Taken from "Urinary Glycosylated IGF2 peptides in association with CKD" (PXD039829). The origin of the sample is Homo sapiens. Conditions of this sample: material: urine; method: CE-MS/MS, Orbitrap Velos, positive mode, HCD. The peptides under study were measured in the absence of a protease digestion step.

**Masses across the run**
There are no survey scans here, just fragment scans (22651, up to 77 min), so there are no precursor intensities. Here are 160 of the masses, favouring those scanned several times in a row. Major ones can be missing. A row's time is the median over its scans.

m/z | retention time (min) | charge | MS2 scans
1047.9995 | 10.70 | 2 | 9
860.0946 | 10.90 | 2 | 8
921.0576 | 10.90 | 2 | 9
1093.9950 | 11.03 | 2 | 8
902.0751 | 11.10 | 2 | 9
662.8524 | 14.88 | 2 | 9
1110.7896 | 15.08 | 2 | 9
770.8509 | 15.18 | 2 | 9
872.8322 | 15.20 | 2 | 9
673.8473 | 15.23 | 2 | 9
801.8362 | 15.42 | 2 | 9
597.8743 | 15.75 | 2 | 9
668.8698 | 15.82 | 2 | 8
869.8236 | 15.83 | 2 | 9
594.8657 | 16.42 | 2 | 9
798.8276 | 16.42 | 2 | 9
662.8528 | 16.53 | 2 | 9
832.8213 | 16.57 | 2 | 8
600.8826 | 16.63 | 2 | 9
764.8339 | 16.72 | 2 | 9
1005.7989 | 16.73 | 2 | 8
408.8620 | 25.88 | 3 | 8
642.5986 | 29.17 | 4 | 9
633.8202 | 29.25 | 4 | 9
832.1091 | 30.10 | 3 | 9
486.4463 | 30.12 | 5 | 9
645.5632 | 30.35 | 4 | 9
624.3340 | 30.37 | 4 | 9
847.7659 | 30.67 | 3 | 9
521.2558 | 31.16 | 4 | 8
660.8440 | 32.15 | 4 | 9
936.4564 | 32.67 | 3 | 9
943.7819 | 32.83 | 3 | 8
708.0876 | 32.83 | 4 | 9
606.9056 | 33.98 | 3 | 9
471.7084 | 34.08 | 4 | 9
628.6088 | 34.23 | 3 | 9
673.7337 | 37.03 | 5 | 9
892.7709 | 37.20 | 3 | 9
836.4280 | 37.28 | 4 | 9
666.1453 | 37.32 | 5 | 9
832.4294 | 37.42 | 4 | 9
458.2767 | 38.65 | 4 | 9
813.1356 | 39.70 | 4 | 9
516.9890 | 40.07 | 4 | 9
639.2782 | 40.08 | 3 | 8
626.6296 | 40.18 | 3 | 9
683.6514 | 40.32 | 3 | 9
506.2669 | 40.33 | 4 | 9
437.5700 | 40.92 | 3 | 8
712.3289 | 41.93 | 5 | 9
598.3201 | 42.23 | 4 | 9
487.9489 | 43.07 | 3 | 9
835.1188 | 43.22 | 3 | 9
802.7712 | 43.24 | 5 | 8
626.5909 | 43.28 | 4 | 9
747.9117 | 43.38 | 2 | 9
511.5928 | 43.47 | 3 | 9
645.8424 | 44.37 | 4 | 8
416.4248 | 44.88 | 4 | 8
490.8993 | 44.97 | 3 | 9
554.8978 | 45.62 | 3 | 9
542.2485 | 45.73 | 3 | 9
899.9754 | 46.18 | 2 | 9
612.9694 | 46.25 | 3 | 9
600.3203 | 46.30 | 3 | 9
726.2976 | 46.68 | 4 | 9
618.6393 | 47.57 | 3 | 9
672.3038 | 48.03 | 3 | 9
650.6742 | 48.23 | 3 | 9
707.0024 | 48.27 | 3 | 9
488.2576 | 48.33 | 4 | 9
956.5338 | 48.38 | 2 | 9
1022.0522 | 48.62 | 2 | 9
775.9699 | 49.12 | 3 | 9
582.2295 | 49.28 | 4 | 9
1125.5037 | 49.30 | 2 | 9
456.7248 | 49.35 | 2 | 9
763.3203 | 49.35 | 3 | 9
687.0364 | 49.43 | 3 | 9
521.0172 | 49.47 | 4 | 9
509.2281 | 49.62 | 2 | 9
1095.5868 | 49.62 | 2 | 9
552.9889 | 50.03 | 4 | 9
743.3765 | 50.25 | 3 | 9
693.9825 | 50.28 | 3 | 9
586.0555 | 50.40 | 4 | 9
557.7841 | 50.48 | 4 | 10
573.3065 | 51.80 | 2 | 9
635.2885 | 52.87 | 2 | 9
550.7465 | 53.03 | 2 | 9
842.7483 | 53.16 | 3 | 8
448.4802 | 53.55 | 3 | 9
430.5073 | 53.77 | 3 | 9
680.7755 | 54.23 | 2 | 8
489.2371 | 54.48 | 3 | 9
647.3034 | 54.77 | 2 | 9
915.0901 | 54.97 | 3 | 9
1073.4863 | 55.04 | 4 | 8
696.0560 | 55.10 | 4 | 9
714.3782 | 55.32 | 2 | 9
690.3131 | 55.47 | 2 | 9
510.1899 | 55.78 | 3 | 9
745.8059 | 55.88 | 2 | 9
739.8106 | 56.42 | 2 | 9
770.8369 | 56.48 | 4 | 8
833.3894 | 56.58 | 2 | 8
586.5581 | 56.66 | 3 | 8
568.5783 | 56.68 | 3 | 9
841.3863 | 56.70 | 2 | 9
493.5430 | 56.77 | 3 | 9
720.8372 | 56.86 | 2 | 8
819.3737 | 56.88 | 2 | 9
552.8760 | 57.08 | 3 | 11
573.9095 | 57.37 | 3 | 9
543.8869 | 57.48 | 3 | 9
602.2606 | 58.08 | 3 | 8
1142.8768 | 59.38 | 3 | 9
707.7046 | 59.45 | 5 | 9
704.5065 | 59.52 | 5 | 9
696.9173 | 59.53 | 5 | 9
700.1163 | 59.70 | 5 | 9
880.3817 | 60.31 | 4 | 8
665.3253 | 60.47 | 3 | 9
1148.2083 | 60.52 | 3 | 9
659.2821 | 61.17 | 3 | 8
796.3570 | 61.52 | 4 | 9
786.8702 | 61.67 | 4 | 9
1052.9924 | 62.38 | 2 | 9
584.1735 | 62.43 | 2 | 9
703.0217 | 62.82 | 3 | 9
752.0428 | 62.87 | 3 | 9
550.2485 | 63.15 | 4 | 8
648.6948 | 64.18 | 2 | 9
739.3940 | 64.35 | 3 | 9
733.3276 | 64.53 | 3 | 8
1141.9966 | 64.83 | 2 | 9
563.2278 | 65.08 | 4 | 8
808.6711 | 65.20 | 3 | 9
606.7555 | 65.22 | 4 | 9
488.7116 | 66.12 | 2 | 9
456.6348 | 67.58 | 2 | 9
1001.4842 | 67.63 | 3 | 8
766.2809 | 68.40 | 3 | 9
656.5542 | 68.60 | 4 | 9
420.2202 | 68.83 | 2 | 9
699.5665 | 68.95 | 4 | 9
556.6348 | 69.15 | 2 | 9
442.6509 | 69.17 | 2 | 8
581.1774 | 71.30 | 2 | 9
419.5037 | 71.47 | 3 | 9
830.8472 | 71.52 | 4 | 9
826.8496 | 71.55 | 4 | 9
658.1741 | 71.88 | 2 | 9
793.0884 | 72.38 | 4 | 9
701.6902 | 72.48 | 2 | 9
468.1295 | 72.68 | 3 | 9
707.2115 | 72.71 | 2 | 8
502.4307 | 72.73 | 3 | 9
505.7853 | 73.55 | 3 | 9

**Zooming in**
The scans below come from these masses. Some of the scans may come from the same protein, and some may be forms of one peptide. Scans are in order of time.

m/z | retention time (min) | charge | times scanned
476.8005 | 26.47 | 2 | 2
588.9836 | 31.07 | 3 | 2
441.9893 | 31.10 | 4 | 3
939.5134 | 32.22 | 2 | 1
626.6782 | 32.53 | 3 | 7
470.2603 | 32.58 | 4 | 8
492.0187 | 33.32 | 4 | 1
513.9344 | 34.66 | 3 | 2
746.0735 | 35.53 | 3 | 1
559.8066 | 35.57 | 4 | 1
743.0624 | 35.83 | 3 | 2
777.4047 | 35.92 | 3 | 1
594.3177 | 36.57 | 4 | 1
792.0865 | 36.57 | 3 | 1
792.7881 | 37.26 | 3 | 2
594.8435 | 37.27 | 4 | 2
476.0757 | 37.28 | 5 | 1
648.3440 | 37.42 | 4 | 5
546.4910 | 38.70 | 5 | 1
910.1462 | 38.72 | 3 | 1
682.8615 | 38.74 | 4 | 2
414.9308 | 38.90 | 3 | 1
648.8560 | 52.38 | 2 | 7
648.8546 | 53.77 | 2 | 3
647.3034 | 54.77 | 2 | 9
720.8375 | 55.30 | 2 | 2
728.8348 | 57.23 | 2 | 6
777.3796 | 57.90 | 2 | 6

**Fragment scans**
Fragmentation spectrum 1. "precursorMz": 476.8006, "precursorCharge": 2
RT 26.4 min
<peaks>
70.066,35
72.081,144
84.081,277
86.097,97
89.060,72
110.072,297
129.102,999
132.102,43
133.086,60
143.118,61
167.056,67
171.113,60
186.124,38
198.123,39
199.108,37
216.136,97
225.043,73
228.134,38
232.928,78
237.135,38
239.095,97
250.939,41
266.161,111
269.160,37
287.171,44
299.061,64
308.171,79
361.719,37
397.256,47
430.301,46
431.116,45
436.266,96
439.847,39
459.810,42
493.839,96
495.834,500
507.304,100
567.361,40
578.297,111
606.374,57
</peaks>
Best match: SKAVHKAVL, very likely
Fragment ions: 72.081 = immonium V, 84.081 = immonium K-NH3, 86.097 = immonium L/I, 110.072 = immonium H, 132.102 = y1, 198.123 = b2-H2O, 199.108 = b2-NH3, 216.136 = b2, 269.160 = b3-H2O, 287.171 = b3, 308.171 = internal AVH, 361.719 = b7++, 430.301 = y4, 436.266 = internal KAVH, 567.361 = y5

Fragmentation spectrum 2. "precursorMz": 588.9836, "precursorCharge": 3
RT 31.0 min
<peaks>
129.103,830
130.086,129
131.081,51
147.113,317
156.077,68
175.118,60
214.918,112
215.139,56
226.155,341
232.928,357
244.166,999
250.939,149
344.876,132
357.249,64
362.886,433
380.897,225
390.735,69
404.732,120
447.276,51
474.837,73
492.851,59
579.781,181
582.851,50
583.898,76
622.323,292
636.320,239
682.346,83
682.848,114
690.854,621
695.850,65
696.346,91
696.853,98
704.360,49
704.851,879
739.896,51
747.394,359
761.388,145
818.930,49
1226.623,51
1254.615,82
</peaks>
Best match: LENEDRRSASLHLPK, very likely
Fragment ions: 129.103 = y1-H2O, 130.086 = y1-NH3, 147.113 = y1, 215.139 = a2, 226.155 = y2-H2O, 244.166 = y2, 357.249 = y3, 579.781 = b10++, 582.851 = y10++, 636.320 = b11++, 695.850 = b12-H2O++, 696.346 = b12-H2O++ 13C, 696.853 = b12-H2O++ 13C2, 704.851 = b12++, 761.388 = b13++, 1254.615 = b11-NH3

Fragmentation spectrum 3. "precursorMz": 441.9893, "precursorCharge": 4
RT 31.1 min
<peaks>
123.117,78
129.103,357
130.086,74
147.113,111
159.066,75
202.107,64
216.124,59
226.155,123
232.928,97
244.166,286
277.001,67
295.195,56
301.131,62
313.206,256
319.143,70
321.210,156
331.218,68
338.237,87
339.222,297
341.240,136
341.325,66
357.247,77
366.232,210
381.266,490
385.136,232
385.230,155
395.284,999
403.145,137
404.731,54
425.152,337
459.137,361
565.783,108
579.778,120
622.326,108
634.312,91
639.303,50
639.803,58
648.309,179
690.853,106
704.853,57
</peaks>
The same neutral mass as scan 2, in a different charge state and at about the same time. Shared peaks include that scan's b10++, b12++, y1, y2 and y3.
Best match: LENEDRRSASLHLPK, very likely
Fragment ions: 129.103 = y1-H2O, 130.086 = y1-NH3, 147.113 = y1, 226.155 = y2-H2O, 244.166 = y2, 357.247 = y3, 579.778 = b10++, 704.853 = b12++

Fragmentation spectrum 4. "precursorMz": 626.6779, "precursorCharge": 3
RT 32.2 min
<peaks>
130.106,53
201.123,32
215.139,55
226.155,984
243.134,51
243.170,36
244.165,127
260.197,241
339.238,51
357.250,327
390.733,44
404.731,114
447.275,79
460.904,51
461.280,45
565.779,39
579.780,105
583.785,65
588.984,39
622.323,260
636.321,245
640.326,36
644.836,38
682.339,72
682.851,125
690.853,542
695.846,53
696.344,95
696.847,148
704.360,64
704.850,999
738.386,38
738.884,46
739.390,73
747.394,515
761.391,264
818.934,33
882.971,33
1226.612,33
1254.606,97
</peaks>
Against scan 2, this peptide measures about 113.08 Da heavier. Shared peaks include that scan's b10++, b11++, b12++ and b13++. Moved by the same mass: that scan's y1 to 260.197 (y2 here), y2 to 357.250 (y3 here).
Best match: LENEDRRSASLHLPKL, very likely
Fragment ions: 201.123 = internal SL, 215.139 = a2, 226.155 = internal PK, 243.134 = b2, 243.170 = y2-NH3, 260.197 = y2, 339.238 = y3-H2O, 357.250 = y3, 579.780 = b10++, 588.984 = y15+++, 636.321 = b11++, 695.846 = b12-H2O++, 696.344 = b12-NH3++, 696.847 = b12-NH3++ 13C, 704.850 = b12++, 761.391 = b13++, 882.971 = y15++, 1254.606 = b11-NH3

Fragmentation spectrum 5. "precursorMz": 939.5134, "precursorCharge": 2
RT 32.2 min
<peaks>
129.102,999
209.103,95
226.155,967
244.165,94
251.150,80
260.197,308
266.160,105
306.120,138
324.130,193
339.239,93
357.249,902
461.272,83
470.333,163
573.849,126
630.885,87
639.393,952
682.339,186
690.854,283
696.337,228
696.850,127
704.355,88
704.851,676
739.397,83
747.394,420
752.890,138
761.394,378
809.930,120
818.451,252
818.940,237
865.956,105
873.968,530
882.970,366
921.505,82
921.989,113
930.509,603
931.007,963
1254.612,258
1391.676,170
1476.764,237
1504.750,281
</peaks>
Same neutral mass as scan 4, at another charge and at about the same time. Shared peaks include scan 4's b12++, b13++, y2, y3 and y15++.
Best match: LENEDRRSASLHLPKL, very likely
Fragment ions: 226.155 = internal PK, 251.150 = internal LH, 260.197 = y2, 339.239 = y3-H2O, 357.249 = y3, 470.333 = y4, 630.885 = y11-NH3++, 639.393 = y11++, 696.337 = b12-NH3++, 704.851 = b12++, 761.394 = b13++, 818.451 = y14++, 873.968 = b15++, 882.970 = y15++, 930.509 = prec-H2O++, 931.007 = prec-NH3++, 1254.612 = b11-NH3, 1391.676 = b12-NH3, 1504.750 = b13-NH3

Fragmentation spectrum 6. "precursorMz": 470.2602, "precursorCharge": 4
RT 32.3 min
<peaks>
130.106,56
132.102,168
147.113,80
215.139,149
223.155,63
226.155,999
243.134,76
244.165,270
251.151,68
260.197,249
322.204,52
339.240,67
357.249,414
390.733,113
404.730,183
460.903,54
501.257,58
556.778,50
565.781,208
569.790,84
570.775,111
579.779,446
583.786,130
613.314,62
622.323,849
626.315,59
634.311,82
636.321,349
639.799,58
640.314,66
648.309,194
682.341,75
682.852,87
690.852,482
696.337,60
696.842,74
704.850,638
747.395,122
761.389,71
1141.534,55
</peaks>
The same neutral mass as scan 4, in a different charge state and at about the same time. The peaks in common include that scan's b2, b10++, b11++, b12++, b13++, y2 and y3.
Best match: LENEDRRSASLHLPKL, very likely
Fragment ions: 132.102 = y1, 215.139 = a2, 243.134 = b2, 260.197 = y2, 339.240 = y3-H2O, 357.249 = y3, 570.775 = b10-H2O++, 579.779 = b10++, 636.321 = b11++, 696.337 = b12-NH3++, 696.842 = b12-NH3++ 13C, 704.850 = b12++, 761.389 = b13++, 1141.534 = b10-NH3

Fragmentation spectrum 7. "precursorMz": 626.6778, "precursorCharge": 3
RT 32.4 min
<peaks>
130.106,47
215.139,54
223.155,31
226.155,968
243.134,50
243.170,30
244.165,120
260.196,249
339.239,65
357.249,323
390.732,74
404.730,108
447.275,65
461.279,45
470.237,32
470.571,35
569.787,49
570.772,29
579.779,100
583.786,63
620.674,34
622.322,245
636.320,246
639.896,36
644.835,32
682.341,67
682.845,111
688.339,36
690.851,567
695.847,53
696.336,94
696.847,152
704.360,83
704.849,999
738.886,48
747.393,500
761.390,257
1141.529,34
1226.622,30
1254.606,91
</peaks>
Same neutral mass as scan 6, in a different charge state and at about the same time. The peaks in common include that scan's b2, b10++, b11++, b12++, b13++, y2 and y3.
Best match: LENEDRRSASLHLPKL, very likely
Fragment ions: 215.139 = a2, 226.155 = internal PK, 243.134 = b2, 243.170 = y2-NH3, 260.196 = y2, 339.239 = y3-H2O, 357.249 = y3, 570.772 = b10-H2O++, 579.779 = b10++, 620.674 = prec-H2O+++, 636.320 = b11++, 695.847 = b12-H2O++, 696.336 = b12-NH3++, 704.849 = b12++, 761.390 = b13++, 1141.529 = b10-NH3, 1254.606 = b11-NH3

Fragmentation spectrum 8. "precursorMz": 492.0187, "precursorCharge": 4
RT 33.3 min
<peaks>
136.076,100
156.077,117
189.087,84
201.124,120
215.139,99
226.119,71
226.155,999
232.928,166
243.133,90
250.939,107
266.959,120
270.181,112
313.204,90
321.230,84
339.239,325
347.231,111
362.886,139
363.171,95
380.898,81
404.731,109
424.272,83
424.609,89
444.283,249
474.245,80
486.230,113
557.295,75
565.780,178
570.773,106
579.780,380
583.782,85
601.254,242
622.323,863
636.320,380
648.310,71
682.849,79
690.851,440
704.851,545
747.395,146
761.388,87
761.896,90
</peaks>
Against scan 5, the neutral mass is about 87.03 Da heavier. The peaks in common include that scan's b12++ and b13++. Moved by the same mass: scan 5's y2 to 347.231 (y3 here), y3 to 444.283 (y4 here).
Best match: LENEDRRSASLHLPKLS, very likely
Fragment ions: 201.124 = y2-H2O, 215.139 = a2, 243.133 = b2, 270.181 = y5-H2O++, 339.239 = internal LPK, 347.231 = y3, 444.283 = y4, 570.773 = b10-H2O++, 579.780 = b10++, 601.254 = b5, 636.320 = b11++, 704.851 = b12++, 761.388 = b13++, 761.896 = b13++ 13C

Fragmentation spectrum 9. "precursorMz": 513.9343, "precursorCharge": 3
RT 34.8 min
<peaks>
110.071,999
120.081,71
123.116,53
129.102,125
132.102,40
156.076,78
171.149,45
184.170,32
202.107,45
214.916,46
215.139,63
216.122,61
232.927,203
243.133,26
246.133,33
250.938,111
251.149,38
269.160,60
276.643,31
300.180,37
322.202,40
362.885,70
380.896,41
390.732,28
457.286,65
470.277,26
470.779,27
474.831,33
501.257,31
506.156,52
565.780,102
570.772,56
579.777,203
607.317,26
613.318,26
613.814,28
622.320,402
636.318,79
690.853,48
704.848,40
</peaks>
Against scan 3, this peptide measures about 225.15 Da lighter. Shared peaks include that scan's b10++ and b12++. Moved by the same mass: that scan's y3 to 132.102 (y1 here).
Best match: LENEDRRSASLHL, very likely
Fragment ions: 110.071 = immonium H, 132.102 = y1, 215.139 = a2, 243.133 = b2, 251.149 = y2-H2O, 269.160 = y2, 470.277 = y8++, 470.779 = y8++ 13C, 570.772 = b10-H2O++, 579.777 = b10++, 636.318 = b11++, 704.848 = b12++

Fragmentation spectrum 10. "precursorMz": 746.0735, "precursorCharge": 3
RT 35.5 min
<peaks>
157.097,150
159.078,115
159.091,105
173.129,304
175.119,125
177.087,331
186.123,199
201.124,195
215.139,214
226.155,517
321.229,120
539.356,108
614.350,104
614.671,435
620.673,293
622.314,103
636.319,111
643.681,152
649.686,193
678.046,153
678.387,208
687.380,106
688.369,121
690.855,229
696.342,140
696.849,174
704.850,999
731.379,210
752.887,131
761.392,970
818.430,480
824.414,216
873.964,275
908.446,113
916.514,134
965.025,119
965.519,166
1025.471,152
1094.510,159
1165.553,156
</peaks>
Relative to scan 8, the neutral mass is about 271.15 Da heavier. Recurring here: that scan's b11++, b12++ and b13++.
Best match: LENEDRRSASLHLPKLSITG, very likely
Fragment ions: 159.078 = y2-H2O, 177.087 = y2, 215.139 = a2, 539.356 = internal PKLSI, 636.319 = b11++, 696.342 = b12-NH3++, 696.849 = b12-NH3++ 13C, 704.850 = b12++, 761.392 = b13++, 873.964 = b15++, 965.025 = b17-H2O++, 965.519 = b17-NH3++

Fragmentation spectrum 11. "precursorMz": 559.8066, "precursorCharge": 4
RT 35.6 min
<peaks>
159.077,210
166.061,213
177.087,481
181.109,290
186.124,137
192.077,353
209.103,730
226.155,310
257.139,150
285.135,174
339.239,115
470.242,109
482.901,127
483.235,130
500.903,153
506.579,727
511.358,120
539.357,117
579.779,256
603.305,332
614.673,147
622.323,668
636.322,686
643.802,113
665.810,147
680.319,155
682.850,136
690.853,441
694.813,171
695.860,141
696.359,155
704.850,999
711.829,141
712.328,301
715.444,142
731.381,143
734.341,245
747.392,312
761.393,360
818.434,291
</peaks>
Same neutral mass as scan 10, in a different charge state and at about the same time. Recurring here: that scan's b11++, b12++, b13++ and y2.
Best match: LENEDRRSASLHLPKLSITG, very likely
Fragment ions: 159.077 = y2-H2O, 177.087 = y2, 339.239 = internal LPK, 539.357 = internal PKLSI, 579.779 = b10++, 636.322 = b11++, 704.850 = b12++, 761.393 = b13++

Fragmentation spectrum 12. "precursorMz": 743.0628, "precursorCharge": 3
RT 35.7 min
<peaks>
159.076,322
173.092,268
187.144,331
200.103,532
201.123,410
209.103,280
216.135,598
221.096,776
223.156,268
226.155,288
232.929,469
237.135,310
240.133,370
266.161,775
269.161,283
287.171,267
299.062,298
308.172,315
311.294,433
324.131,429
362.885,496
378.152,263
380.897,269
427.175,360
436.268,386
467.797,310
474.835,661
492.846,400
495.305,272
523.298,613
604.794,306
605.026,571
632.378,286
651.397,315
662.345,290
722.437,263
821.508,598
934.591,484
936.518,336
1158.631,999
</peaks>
Best match: SKAVHKAVLTIDEKGTEAAGAM, very likely
Fragment ions: 200.103 = internal AAG, 216.135 = b2, 221.096 = y2, 269.161 = b3-H2O, 287.171 = b3, 308.172 = internal AVH, 436.268 = internal KAVH, 467.797 = b9++, 495.305 = a5, 523.298 = b5, 632.378 = b12++, 651.397 = b6, 722.437 = b7, 821.508 = b8, 934.591 = b9

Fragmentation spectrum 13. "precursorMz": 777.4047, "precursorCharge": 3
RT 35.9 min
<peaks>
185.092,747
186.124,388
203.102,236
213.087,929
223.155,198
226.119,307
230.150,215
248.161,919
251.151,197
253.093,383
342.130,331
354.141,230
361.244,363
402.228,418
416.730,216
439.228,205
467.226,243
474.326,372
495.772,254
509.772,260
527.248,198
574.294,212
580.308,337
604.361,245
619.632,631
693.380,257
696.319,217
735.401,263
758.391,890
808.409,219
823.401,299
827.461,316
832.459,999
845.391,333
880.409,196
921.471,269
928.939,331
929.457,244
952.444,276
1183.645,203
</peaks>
Best match: PDEGKLQHLENELTHDIITK, very likely
Fragment ions: 185.092 = a2, 213.087 = b2, 230.150 = y2-H2O, 248.161 = y2, 342.130 = b3, 354.141 = internal THD, 361.244 = y3, 467.226 = internal LTHD, 474.326 = y4, 509.772 = b9++, 527.248 = b5, 574.294 = b10++, 827.461 = y7, 928.939 = b16++, 1183.645 = y10

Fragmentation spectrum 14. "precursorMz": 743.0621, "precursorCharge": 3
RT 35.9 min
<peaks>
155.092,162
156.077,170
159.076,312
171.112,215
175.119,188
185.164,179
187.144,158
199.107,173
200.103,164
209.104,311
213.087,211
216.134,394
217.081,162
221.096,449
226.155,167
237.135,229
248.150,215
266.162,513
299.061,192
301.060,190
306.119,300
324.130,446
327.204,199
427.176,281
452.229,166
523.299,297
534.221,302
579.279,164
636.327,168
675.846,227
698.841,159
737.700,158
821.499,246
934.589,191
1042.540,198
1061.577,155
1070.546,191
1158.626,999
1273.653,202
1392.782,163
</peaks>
The same precursor as scan 12 and at about the same time. Shared peaks include that scan's b2, b5, b8, b9 and y2.
Best match: SKAVHKAVLTIDEKGTEAAGAM, very likely
Fragment ions: 199.107 = b2-NH3, 200.103 = internal AAG, 216.134 = b2, 221.096 = y2, 523.299 = b5, 821.499 = b8, 934.589 = b9, 1061.577 = y21-H2O++, 1392.782 = b13

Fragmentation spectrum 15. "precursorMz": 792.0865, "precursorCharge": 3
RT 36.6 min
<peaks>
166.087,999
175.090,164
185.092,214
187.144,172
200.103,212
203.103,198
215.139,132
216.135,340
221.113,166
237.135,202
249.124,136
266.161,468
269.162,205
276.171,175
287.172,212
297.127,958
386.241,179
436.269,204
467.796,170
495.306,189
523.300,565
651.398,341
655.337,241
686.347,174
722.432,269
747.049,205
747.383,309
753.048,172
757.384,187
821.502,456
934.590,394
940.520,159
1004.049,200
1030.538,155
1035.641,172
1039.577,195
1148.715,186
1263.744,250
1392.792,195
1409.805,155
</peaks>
Relative to scan 12, the neutral mass is about 147.07 Da heavier. Shared peaks include scan 12's b2, b3, b5, b6, b7, b8, b9 and b9++.
Best match: SKAVHKAVLTIDEKGTEAAGAMF, near certain
Fragment ions: 166.087 = y1, 187.144 = internal LT-CO, 200.103 = internal AAG, 215.139 = internal LT, 216.135 = b2, 237.135 = internal VH, 266.161 = internal HK, 269.162 = b3-H2O, 287.172 = b3, 297.127 = y2, 386.241 = b4, 436.269 = internal KAVH, 467.796 = b9++, 495.306 = a5, 523.300 = b5, 651.398 = b6, 722.432 = b7, 821.502 = b8, 934.590 = b9, 1004.049 = b20++, 1035.641 = b10, 1039.577 = b21++, 1148.715 = b11, 1263.744 = b12, 1392.792 = b13

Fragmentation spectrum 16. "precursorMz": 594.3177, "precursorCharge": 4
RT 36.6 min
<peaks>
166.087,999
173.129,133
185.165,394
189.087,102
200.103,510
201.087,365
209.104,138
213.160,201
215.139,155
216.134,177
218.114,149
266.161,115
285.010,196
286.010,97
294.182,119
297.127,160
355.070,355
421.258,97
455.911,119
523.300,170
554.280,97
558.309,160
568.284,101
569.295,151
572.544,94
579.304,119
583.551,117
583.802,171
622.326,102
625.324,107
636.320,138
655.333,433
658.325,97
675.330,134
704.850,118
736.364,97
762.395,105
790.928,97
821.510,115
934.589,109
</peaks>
The same neutral mass as scan 15, in a different charge state and at about the same time. Shared peaks include scan 15's b2, b5, b8, b9, y1 and y2.
Best match: SKAVHKAVLTIDEKGTEAAGAMF, very likely
Fragment ions: 166.087 = y1, 200.103 = internal AAG, 216.134 = b2, 297.127 = y2, 523.300 = b5, 821.510 = b8, 934.589 = b9

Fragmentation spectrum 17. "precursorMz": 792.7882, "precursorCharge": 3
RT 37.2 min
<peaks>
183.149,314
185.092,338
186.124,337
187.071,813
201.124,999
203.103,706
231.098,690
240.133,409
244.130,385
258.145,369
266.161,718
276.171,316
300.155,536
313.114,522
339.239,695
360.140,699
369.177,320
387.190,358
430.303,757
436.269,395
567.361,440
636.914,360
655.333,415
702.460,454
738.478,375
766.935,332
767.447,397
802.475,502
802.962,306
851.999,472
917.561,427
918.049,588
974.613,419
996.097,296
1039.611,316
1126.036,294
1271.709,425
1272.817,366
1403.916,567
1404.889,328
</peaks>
Best match: ADLSGVTEEAPLKLSKAVHKAVL, very likely
Fragment ions: 187.071 = b2, 240.133 = internal LSG-H2O, 244.130 = internal SGV, 258.145 = internal LSG, 300.155 = b3, 339.239 = internal PLK, 360.140 = internal TEE, 369.177 = b4-H2O, 387.190 = b4, 430.303 = y4, 436.269 = internal KAVH, 567.361 = y5, 702.460 = y13++, 917.561 = y17++, 1403.916 = y13

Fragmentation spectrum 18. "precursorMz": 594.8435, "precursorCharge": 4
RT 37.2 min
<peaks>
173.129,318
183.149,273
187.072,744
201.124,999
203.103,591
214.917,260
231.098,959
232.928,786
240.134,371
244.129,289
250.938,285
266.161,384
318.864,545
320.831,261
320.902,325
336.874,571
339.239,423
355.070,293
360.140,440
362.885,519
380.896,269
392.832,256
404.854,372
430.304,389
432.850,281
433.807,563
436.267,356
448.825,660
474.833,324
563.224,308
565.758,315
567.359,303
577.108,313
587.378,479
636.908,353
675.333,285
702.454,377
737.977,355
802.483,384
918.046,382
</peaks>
Same neutral mass as scan 17, in a different charge state and at about the same time. Shared peaks include that scan's b2, y4, y5 and y13++.
Best match: ADLSGVTEEAPLKLSKAVHKAVL, very likely
Fragment ions: 187.072 = b2, 430.304 = y4, 567.359 = y5, 702.454 = y13++, 737.977 = y14++, 802.483 = y15++

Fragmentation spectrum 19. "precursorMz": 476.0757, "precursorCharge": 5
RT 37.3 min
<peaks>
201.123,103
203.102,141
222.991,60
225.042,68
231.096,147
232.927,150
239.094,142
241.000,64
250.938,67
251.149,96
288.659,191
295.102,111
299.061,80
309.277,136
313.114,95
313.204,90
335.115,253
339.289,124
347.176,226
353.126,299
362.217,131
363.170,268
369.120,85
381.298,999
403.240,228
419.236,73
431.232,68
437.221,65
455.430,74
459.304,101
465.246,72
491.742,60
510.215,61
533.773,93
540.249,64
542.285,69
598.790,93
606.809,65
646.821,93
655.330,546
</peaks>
Best match: ADLSGVTEEAPLKLSKAVHKAVL, toss-up
Fragment ions: none

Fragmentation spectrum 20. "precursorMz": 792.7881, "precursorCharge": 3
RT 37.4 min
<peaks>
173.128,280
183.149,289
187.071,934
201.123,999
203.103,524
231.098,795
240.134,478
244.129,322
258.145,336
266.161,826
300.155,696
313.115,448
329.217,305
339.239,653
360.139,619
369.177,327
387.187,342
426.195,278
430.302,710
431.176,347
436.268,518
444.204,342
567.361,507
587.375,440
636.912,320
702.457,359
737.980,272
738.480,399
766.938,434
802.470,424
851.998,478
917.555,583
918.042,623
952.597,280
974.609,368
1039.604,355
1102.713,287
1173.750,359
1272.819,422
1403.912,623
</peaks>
The same precursor as scan 17 and at about the same time. Shared peaks include scan 17's b2, b3, b4, y4, y5, y13, y13++ and y17++.
Best match: ADLSGVTEEAPLKLSKAVHKAVL, very likely
Fragment ions: 187.071 = b2, 240.134 = internal LSG-H2O, 244.129 = internal SGV, 258.145 = internal LSG, 300.155 = b3, 329.217 = internal KLS, 339.239 = internal PLK, 360.139 = internal TEE, 369.177 = b4-H2O, 387.187 = b4, 426.195 = b5-H2O, 430.302 = y4, 431.176 = internal TEEA, 436.268 = internal KAVH, 444.204 = b5, 567.361 = y5, 702.457 = y13++, 737.980 = y14++, 738.480 = y14++ 13C, 917.555 = y17++, 952.597 = y9, 1403.912 = y13

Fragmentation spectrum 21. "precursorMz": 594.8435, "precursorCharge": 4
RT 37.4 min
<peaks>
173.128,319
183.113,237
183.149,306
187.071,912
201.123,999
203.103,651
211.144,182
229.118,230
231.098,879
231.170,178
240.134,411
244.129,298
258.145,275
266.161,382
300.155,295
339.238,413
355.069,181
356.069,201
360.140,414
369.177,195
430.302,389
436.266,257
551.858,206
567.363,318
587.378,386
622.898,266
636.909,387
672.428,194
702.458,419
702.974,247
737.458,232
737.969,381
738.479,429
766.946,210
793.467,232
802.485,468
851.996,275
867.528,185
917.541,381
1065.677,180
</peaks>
The same precursor as scan 18 and at about the same time. The peaks in common include that scan's b2, y4, y5, y13++ and y14++.
Best match: ADLSGVTEEAPLKLSKAVHKAVL, near certain
Fragment ions: 187.071 = b2, 231.170 = y2, 240.134 = internal LSG-H2O, 244.129 = internal SGV, 258.145 = internal LSG, 300.155 = b3, 339.238 = internal PLK, 360.140 = internal TEE, 369.177 = b4-H2O, 430.302 = y4, 436.266 = internal KAVH, 567.363 = y5, 702.458 = y13++, 737.969 = y14++, 917.541 = y17++, 1065.677 = y10

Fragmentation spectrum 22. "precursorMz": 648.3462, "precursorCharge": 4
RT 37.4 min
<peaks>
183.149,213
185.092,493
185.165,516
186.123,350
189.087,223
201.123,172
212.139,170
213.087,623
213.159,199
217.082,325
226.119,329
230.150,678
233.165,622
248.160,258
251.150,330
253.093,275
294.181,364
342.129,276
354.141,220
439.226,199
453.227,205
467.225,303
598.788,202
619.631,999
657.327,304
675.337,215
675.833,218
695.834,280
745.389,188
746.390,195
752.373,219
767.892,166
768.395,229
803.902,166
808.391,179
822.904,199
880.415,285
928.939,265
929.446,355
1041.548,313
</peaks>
Relative to scan 13, this peptide measures about 260.16 Da heavier. The peaks in common include scan 13's b2, b3 and b16++.
Best match: PDEGKLQHLENELTHDIITKFL, very likely
Fragment ions: 185.092 = a2, 213.087 = b2, 342.129 = b3, 354.141 = internal THD, 453.227 = b8++, 467.225 = internal LTHD, 619.631 = b16+++, 657.327 = b17+++, 695.834 = b12++, 752.373 = b13++, 768.395 = b7, 928.939 = b16++, 929.446 = b16++ 13C

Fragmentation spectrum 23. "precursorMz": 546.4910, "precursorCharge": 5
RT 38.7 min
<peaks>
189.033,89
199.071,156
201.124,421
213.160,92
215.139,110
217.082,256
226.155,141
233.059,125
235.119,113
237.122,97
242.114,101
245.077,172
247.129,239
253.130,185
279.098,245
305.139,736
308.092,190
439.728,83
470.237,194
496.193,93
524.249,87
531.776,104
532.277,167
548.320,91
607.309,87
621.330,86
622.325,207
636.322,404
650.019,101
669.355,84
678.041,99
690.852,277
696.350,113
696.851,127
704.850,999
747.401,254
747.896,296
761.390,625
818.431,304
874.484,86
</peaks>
Compared with scan 10, the neutral mass is about 492.22 Da heavier. Recurring here: that scan's b11++, b12++ and b13++.
Best match: LENEDRRSASLHLPKLSITGTYDL, toss-up
Fragment ions: 215.139 = a2, 247.129 = y2, 470.237 = b12+++, 636.322 = b11++, 704.850 = b12++, 761.390 = b13++

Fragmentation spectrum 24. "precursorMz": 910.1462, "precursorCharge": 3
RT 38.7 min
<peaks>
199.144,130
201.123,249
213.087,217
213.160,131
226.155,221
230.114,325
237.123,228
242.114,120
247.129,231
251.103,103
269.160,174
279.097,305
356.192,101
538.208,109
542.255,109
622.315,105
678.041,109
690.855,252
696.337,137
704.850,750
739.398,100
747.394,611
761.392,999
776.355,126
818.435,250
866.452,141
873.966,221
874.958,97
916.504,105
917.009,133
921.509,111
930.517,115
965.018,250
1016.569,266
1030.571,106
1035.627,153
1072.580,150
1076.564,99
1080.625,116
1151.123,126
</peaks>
Relative to scan 10, the neutral mass is about 492.22 Da heavier. Shared peaks include that scan's b12++, b13++ and b15++.
Best match: LENEDRRSASLHLPKLSITGTYDL, very likely
Fragment ions: 247.129 = y2, 696.337 = b12-NH3++, 704.850 = b12++, 761.392 = b13++, 873.966 = b15++, 921.509 = b16-H2O++, 930.517 = b16++, 965.018 = b17-H2O++, 1030.571 = b18++, 1072.580 = b19-NH3++, 1151.123 = b21-H2O++

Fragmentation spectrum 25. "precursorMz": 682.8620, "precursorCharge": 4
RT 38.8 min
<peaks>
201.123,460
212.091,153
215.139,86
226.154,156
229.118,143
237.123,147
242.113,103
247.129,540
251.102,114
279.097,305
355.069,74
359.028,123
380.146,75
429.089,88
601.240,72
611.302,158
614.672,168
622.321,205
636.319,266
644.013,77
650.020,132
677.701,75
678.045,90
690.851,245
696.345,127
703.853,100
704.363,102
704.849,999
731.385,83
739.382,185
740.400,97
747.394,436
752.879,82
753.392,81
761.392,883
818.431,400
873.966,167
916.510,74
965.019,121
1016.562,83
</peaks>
Same neutral mass as scan 24, at another charge and at about the same time. Shared peaks include scan 24's b12++, b13++, b15++ and y2.
Best match: LENEDRRSASLHLPKLSITGTYDL, very likely
Fragment ions: 201.123 = internal SL, 215.139 = a2, 226.154 = internal PK, 229.118 = y2-H2O, 247.129 = y2, 251.102 = internal YD-CO, 279.097 = internal YD, 380.146 = internal TYD, 601.240 = b5, 636.319 = b11++, 704.849 = b12++, 752.879 = b13-NH3++, 761.392 = b13++, 873.966 = b15++, 965.019 = b17-H2O++

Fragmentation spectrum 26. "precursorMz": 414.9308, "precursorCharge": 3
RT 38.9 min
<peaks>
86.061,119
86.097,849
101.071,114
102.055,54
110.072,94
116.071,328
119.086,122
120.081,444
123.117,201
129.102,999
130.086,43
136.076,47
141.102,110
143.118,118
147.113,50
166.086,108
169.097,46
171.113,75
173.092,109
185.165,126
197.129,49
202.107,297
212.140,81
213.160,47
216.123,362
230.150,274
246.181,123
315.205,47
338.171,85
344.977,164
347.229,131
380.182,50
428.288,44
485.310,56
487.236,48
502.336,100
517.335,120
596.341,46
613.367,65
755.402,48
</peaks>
Best match: KSVLGQLGITKV, near certain
Fragment ions: 86.097 = immonium L/I, 101.071 = immonium Q, 246.181 = y2, 315.205 = b3, 347.229 = y3, 428.288 = b4, 485.310 = b5, 517.335 = y5, 596.341 = b6-NH3, 613.367 = b6

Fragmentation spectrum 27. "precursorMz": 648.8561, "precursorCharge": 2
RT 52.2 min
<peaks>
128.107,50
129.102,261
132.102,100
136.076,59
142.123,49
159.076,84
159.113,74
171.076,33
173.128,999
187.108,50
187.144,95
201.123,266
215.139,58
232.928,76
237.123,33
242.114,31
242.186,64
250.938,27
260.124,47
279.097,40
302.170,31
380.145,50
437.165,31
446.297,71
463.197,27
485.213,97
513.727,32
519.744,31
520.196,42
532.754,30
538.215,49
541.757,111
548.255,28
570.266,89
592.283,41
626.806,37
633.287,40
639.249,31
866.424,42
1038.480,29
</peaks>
Best match: SITGTYDLKSVL, very likely
Fragment ions: 132.102 = y1, 136.076 = immonium Y, 159.076 = internal TG, 159.113 = internal SV-CO, 173.128 = a2, 187.108 = internal SV, 187.144 = internal IT-CO, 201.123 = b2, 215.139 = internal IT, 242.114 = internal TGT-H2O, 242.186 = internal LK, 260.124 = internal TGT, 279.097 = internal YD, 302.170 = b3, 380.145 = internal TYD, 437.165 = internal GTYD, 446.297 = y4

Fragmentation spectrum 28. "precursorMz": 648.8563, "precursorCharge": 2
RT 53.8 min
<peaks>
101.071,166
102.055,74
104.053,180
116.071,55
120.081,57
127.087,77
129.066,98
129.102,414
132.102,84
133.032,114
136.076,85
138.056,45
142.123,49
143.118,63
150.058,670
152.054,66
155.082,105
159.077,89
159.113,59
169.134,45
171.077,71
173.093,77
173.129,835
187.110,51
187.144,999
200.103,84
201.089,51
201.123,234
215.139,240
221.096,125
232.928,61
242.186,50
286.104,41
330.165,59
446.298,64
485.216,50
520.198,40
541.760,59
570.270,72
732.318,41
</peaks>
The same precursor as scan 27, but 2 min later. Recurring here: scan 27's b2, y1 and y4.
Best match: SITGTYDLKSVL, very likely
Fragment ions: 132.102 = y1, 136.076 = immonium Y, 173.129 = a2, 201.123 = b2, 446.298 = y4

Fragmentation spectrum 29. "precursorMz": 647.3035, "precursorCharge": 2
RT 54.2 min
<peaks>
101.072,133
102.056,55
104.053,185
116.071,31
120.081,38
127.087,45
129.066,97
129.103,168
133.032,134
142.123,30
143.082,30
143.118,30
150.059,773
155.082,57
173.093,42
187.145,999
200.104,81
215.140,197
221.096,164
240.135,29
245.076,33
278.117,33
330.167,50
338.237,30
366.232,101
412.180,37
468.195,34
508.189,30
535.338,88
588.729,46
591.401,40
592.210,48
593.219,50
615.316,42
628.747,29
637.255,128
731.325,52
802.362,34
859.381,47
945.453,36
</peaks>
Best match: TIDEKGTEAAGAM, near certain
Fragment ions: 101.072 = internal AG-CO, 102.056 = immonium E, 104.053 = immonium M, 129.066 = internal AG, 143.082 = internal AA, 150.059 = y1, 187.145 = a2, 200.104 = internal AAG, 215.140 = b2, 221.096 = y2, 245.076 = internal DE, 278.117 = y3, 330.167 = b3, 945.453 = b9

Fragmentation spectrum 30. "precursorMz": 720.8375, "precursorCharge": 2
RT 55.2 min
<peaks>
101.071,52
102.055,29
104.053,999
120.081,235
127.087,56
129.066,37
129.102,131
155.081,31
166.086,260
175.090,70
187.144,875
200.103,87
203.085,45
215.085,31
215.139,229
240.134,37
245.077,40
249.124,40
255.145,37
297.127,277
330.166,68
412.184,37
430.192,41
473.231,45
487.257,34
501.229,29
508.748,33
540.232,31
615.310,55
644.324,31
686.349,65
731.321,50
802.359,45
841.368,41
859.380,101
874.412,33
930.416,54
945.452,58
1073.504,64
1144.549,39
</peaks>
Against scan 29, this peptide measures about 147.07 Da heavier. The peaks in common include that scan's b2, b3 and b9. Moved by the same mass: that scan's y1 to 297.127 (y2 here).
Best match: TIDEKGTEAAGAMF, near certain
Fragment ions: 101.071 = internal AG-CO, 102.055 = immonium E, 104.053 = immonium M, 120.081 = immonium F, 129.066 = internal AG, 166.086 = y1, 175.090 = internal AM-CO, 187.144 = a2, 200.103 = internal AAG, 203.085 = internal AM, 215.139 = b2, 245.077 = internal DE, 297.127 = y2, 330.166 = b3, 430.192 = internal DEKG, 473.231 = b9++, 508.748 = b10++, 644.324 = b6, 874.412 = b8, 945.452 = b9, 1073.504 = b11, 1144.549 = b12

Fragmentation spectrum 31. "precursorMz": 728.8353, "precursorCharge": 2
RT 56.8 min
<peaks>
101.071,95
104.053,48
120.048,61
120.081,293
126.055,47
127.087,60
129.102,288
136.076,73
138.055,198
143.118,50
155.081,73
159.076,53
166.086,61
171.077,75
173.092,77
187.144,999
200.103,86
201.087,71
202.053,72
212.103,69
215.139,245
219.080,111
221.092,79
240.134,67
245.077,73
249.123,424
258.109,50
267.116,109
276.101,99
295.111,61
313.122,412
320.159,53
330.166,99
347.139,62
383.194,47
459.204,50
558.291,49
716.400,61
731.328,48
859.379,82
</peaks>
Relative to scan 30, this peptide measures about 16.00 Da heavier. Recurring here: scan 30's b2, b3 and y1. Moved by the same mass: that scan's y2 to 313.122.
Best match: TIDEKGTEAAGAM[Oxidation]F, very likely
Fragment ions: 104.053 = immonium M, 120.081 = immonium F, 159.076 = internal GT, 166.086 = y1, 173.092 = internal EA-CO, 187.144 = a2, 200.103 = internal AAG, 201.087 = internal EA, 215.139 = b2, 219.080 = internal AM[Oxidation], 245.077 = internal DE, 249.123 = y2-CH4SO, 276.101 = internal GAM[Oxidation], 295.111 = y2-H2O, 313.122 = y2, 320.159 = y3-CH4SO, 330.166 = b3, 347.139 = internal AGAM[Oxidation], 459.204 = b4

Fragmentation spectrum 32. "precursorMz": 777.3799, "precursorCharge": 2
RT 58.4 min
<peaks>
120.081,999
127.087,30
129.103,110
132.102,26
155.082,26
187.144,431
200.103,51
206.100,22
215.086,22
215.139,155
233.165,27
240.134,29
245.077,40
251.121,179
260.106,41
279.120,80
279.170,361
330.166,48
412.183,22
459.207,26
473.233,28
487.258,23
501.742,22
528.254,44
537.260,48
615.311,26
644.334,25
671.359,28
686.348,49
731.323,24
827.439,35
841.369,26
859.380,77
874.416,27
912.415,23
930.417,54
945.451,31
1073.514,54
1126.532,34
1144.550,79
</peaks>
Relative to scan 30, the neutral mass is about 113.08 Da heavier. Recurring here: that scan's b2, b3, b8, b9, b9++, b11 and b12. Moved by the same mass: scan 30's y1 to 279.170 (y2 here).
Best match: TIDEKGTEAAGAMFL, near certain
Fragment ions: 120.081 = immonium F, 132.102 = y1, 187.144 = a2, 200.103 = internal AAG, 215.139 = b2, 245.077 = internal DE, 260.106 = internal GAM, 279.170 = y2, 330.166 = b3, 459.207 = b4, 473.233 = b9++, 528.254 = b11-H2O++, 537.260 = b11++, 874.416 = b8, 945.451 = b9, 1073.514 = b11, 1126.532 = b12-H2O, 1144.550 = b12

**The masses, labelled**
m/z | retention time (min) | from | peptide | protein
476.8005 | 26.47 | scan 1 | SKAVHKAVL | SERPINA1
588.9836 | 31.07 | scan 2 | LENEDRRSASLHLPK | SERPINA1
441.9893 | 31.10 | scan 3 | LENEDRRSASLHLPK | SERPINA1
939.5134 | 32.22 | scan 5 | LENEDRRSASLHLPKL | SERPINA1
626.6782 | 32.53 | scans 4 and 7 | LENEDRRSASLHLPKL | SERPINA1
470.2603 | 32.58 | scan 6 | LENEDRRSASLHLPKL | SERPINA1
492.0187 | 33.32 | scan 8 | LENEDRRSASLHLPKLS | SERPINA1
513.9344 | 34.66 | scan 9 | LENEDRRSASLHL | SERPINA1
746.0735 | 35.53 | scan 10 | LENEDRRSASLHLPKLSITG | SERPINA1
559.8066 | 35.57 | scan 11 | LENEDRRSASLHLPKLSITG | SERPINA1
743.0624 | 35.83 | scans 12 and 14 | SKAVHKAVLTIDEKGTEAAGAM | SERPINA1
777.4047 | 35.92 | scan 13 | PDEGKLQHLENELTHDIITK | SERPINA1
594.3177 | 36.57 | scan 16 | SKAVHKAVLTIDEKGTEAAGAMF | SERPINA1
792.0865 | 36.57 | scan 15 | SKAVHKAVLTIDEKGTEAAGAMF | SERPINA1
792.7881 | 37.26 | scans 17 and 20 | ADLSGVTEEAPLKLSKAVHKAVL | SERPINA1
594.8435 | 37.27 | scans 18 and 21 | ADLSGVTEEAPLKLSKAVHKAVL | SERPINA1
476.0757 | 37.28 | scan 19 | ADLSGVTEEAPLKLSKAVHKAVL (uncertain) | SERPINA1, if the peptide is right
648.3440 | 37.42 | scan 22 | PDEGKLQHLENELTHDIITKFL | SERPINA1
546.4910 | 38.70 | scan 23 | LENEDRRSASLHLPKLSITGTYDL (uncertain) | SERPINA1, if the peptide is right
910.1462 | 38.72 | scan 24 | LENEDRRSASLHLPKLSITGTYDL | SERPINA1
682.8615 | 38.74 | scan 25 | LENEDRRSASLHLPKLSITGTYDL | SERPINA1
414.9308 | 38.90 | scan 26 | KSVLGQLGITKV | SERPINA1
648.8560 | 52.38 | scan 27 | SITGTYDLKSVL | SERPINA1
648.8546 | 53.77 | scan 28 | SITGTYDLKSVL | SERPINA1
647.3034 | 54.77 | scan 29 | TIDEKGTEAAGAM | SERPINA1
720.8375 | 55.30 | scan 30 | TIDEKGTEAAGAMF | SERPINA1
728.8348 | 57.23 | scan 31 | TIDEKGTEAAGAM[Oxidation]F | SERPINA1
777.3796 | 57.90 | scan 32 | TIDEKGTEAAGAMFL | SERPINA1

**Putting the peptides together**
- Scans 1, 2, 3, 4, 5, 6, 7, 8, 9, 10, 11, 12, 13, 14, 15, 16, 17, 18, 20, 21, 22, 24, 25, 26, 27, 28, 29, 30, 31 and 32: 17 peptides of Alpha-1-antitrypsin (SERPINA1, P01009). These scans cover residues 279-335 and 340-377 of its 418 residues. Scans 19 and 23 may belong here too.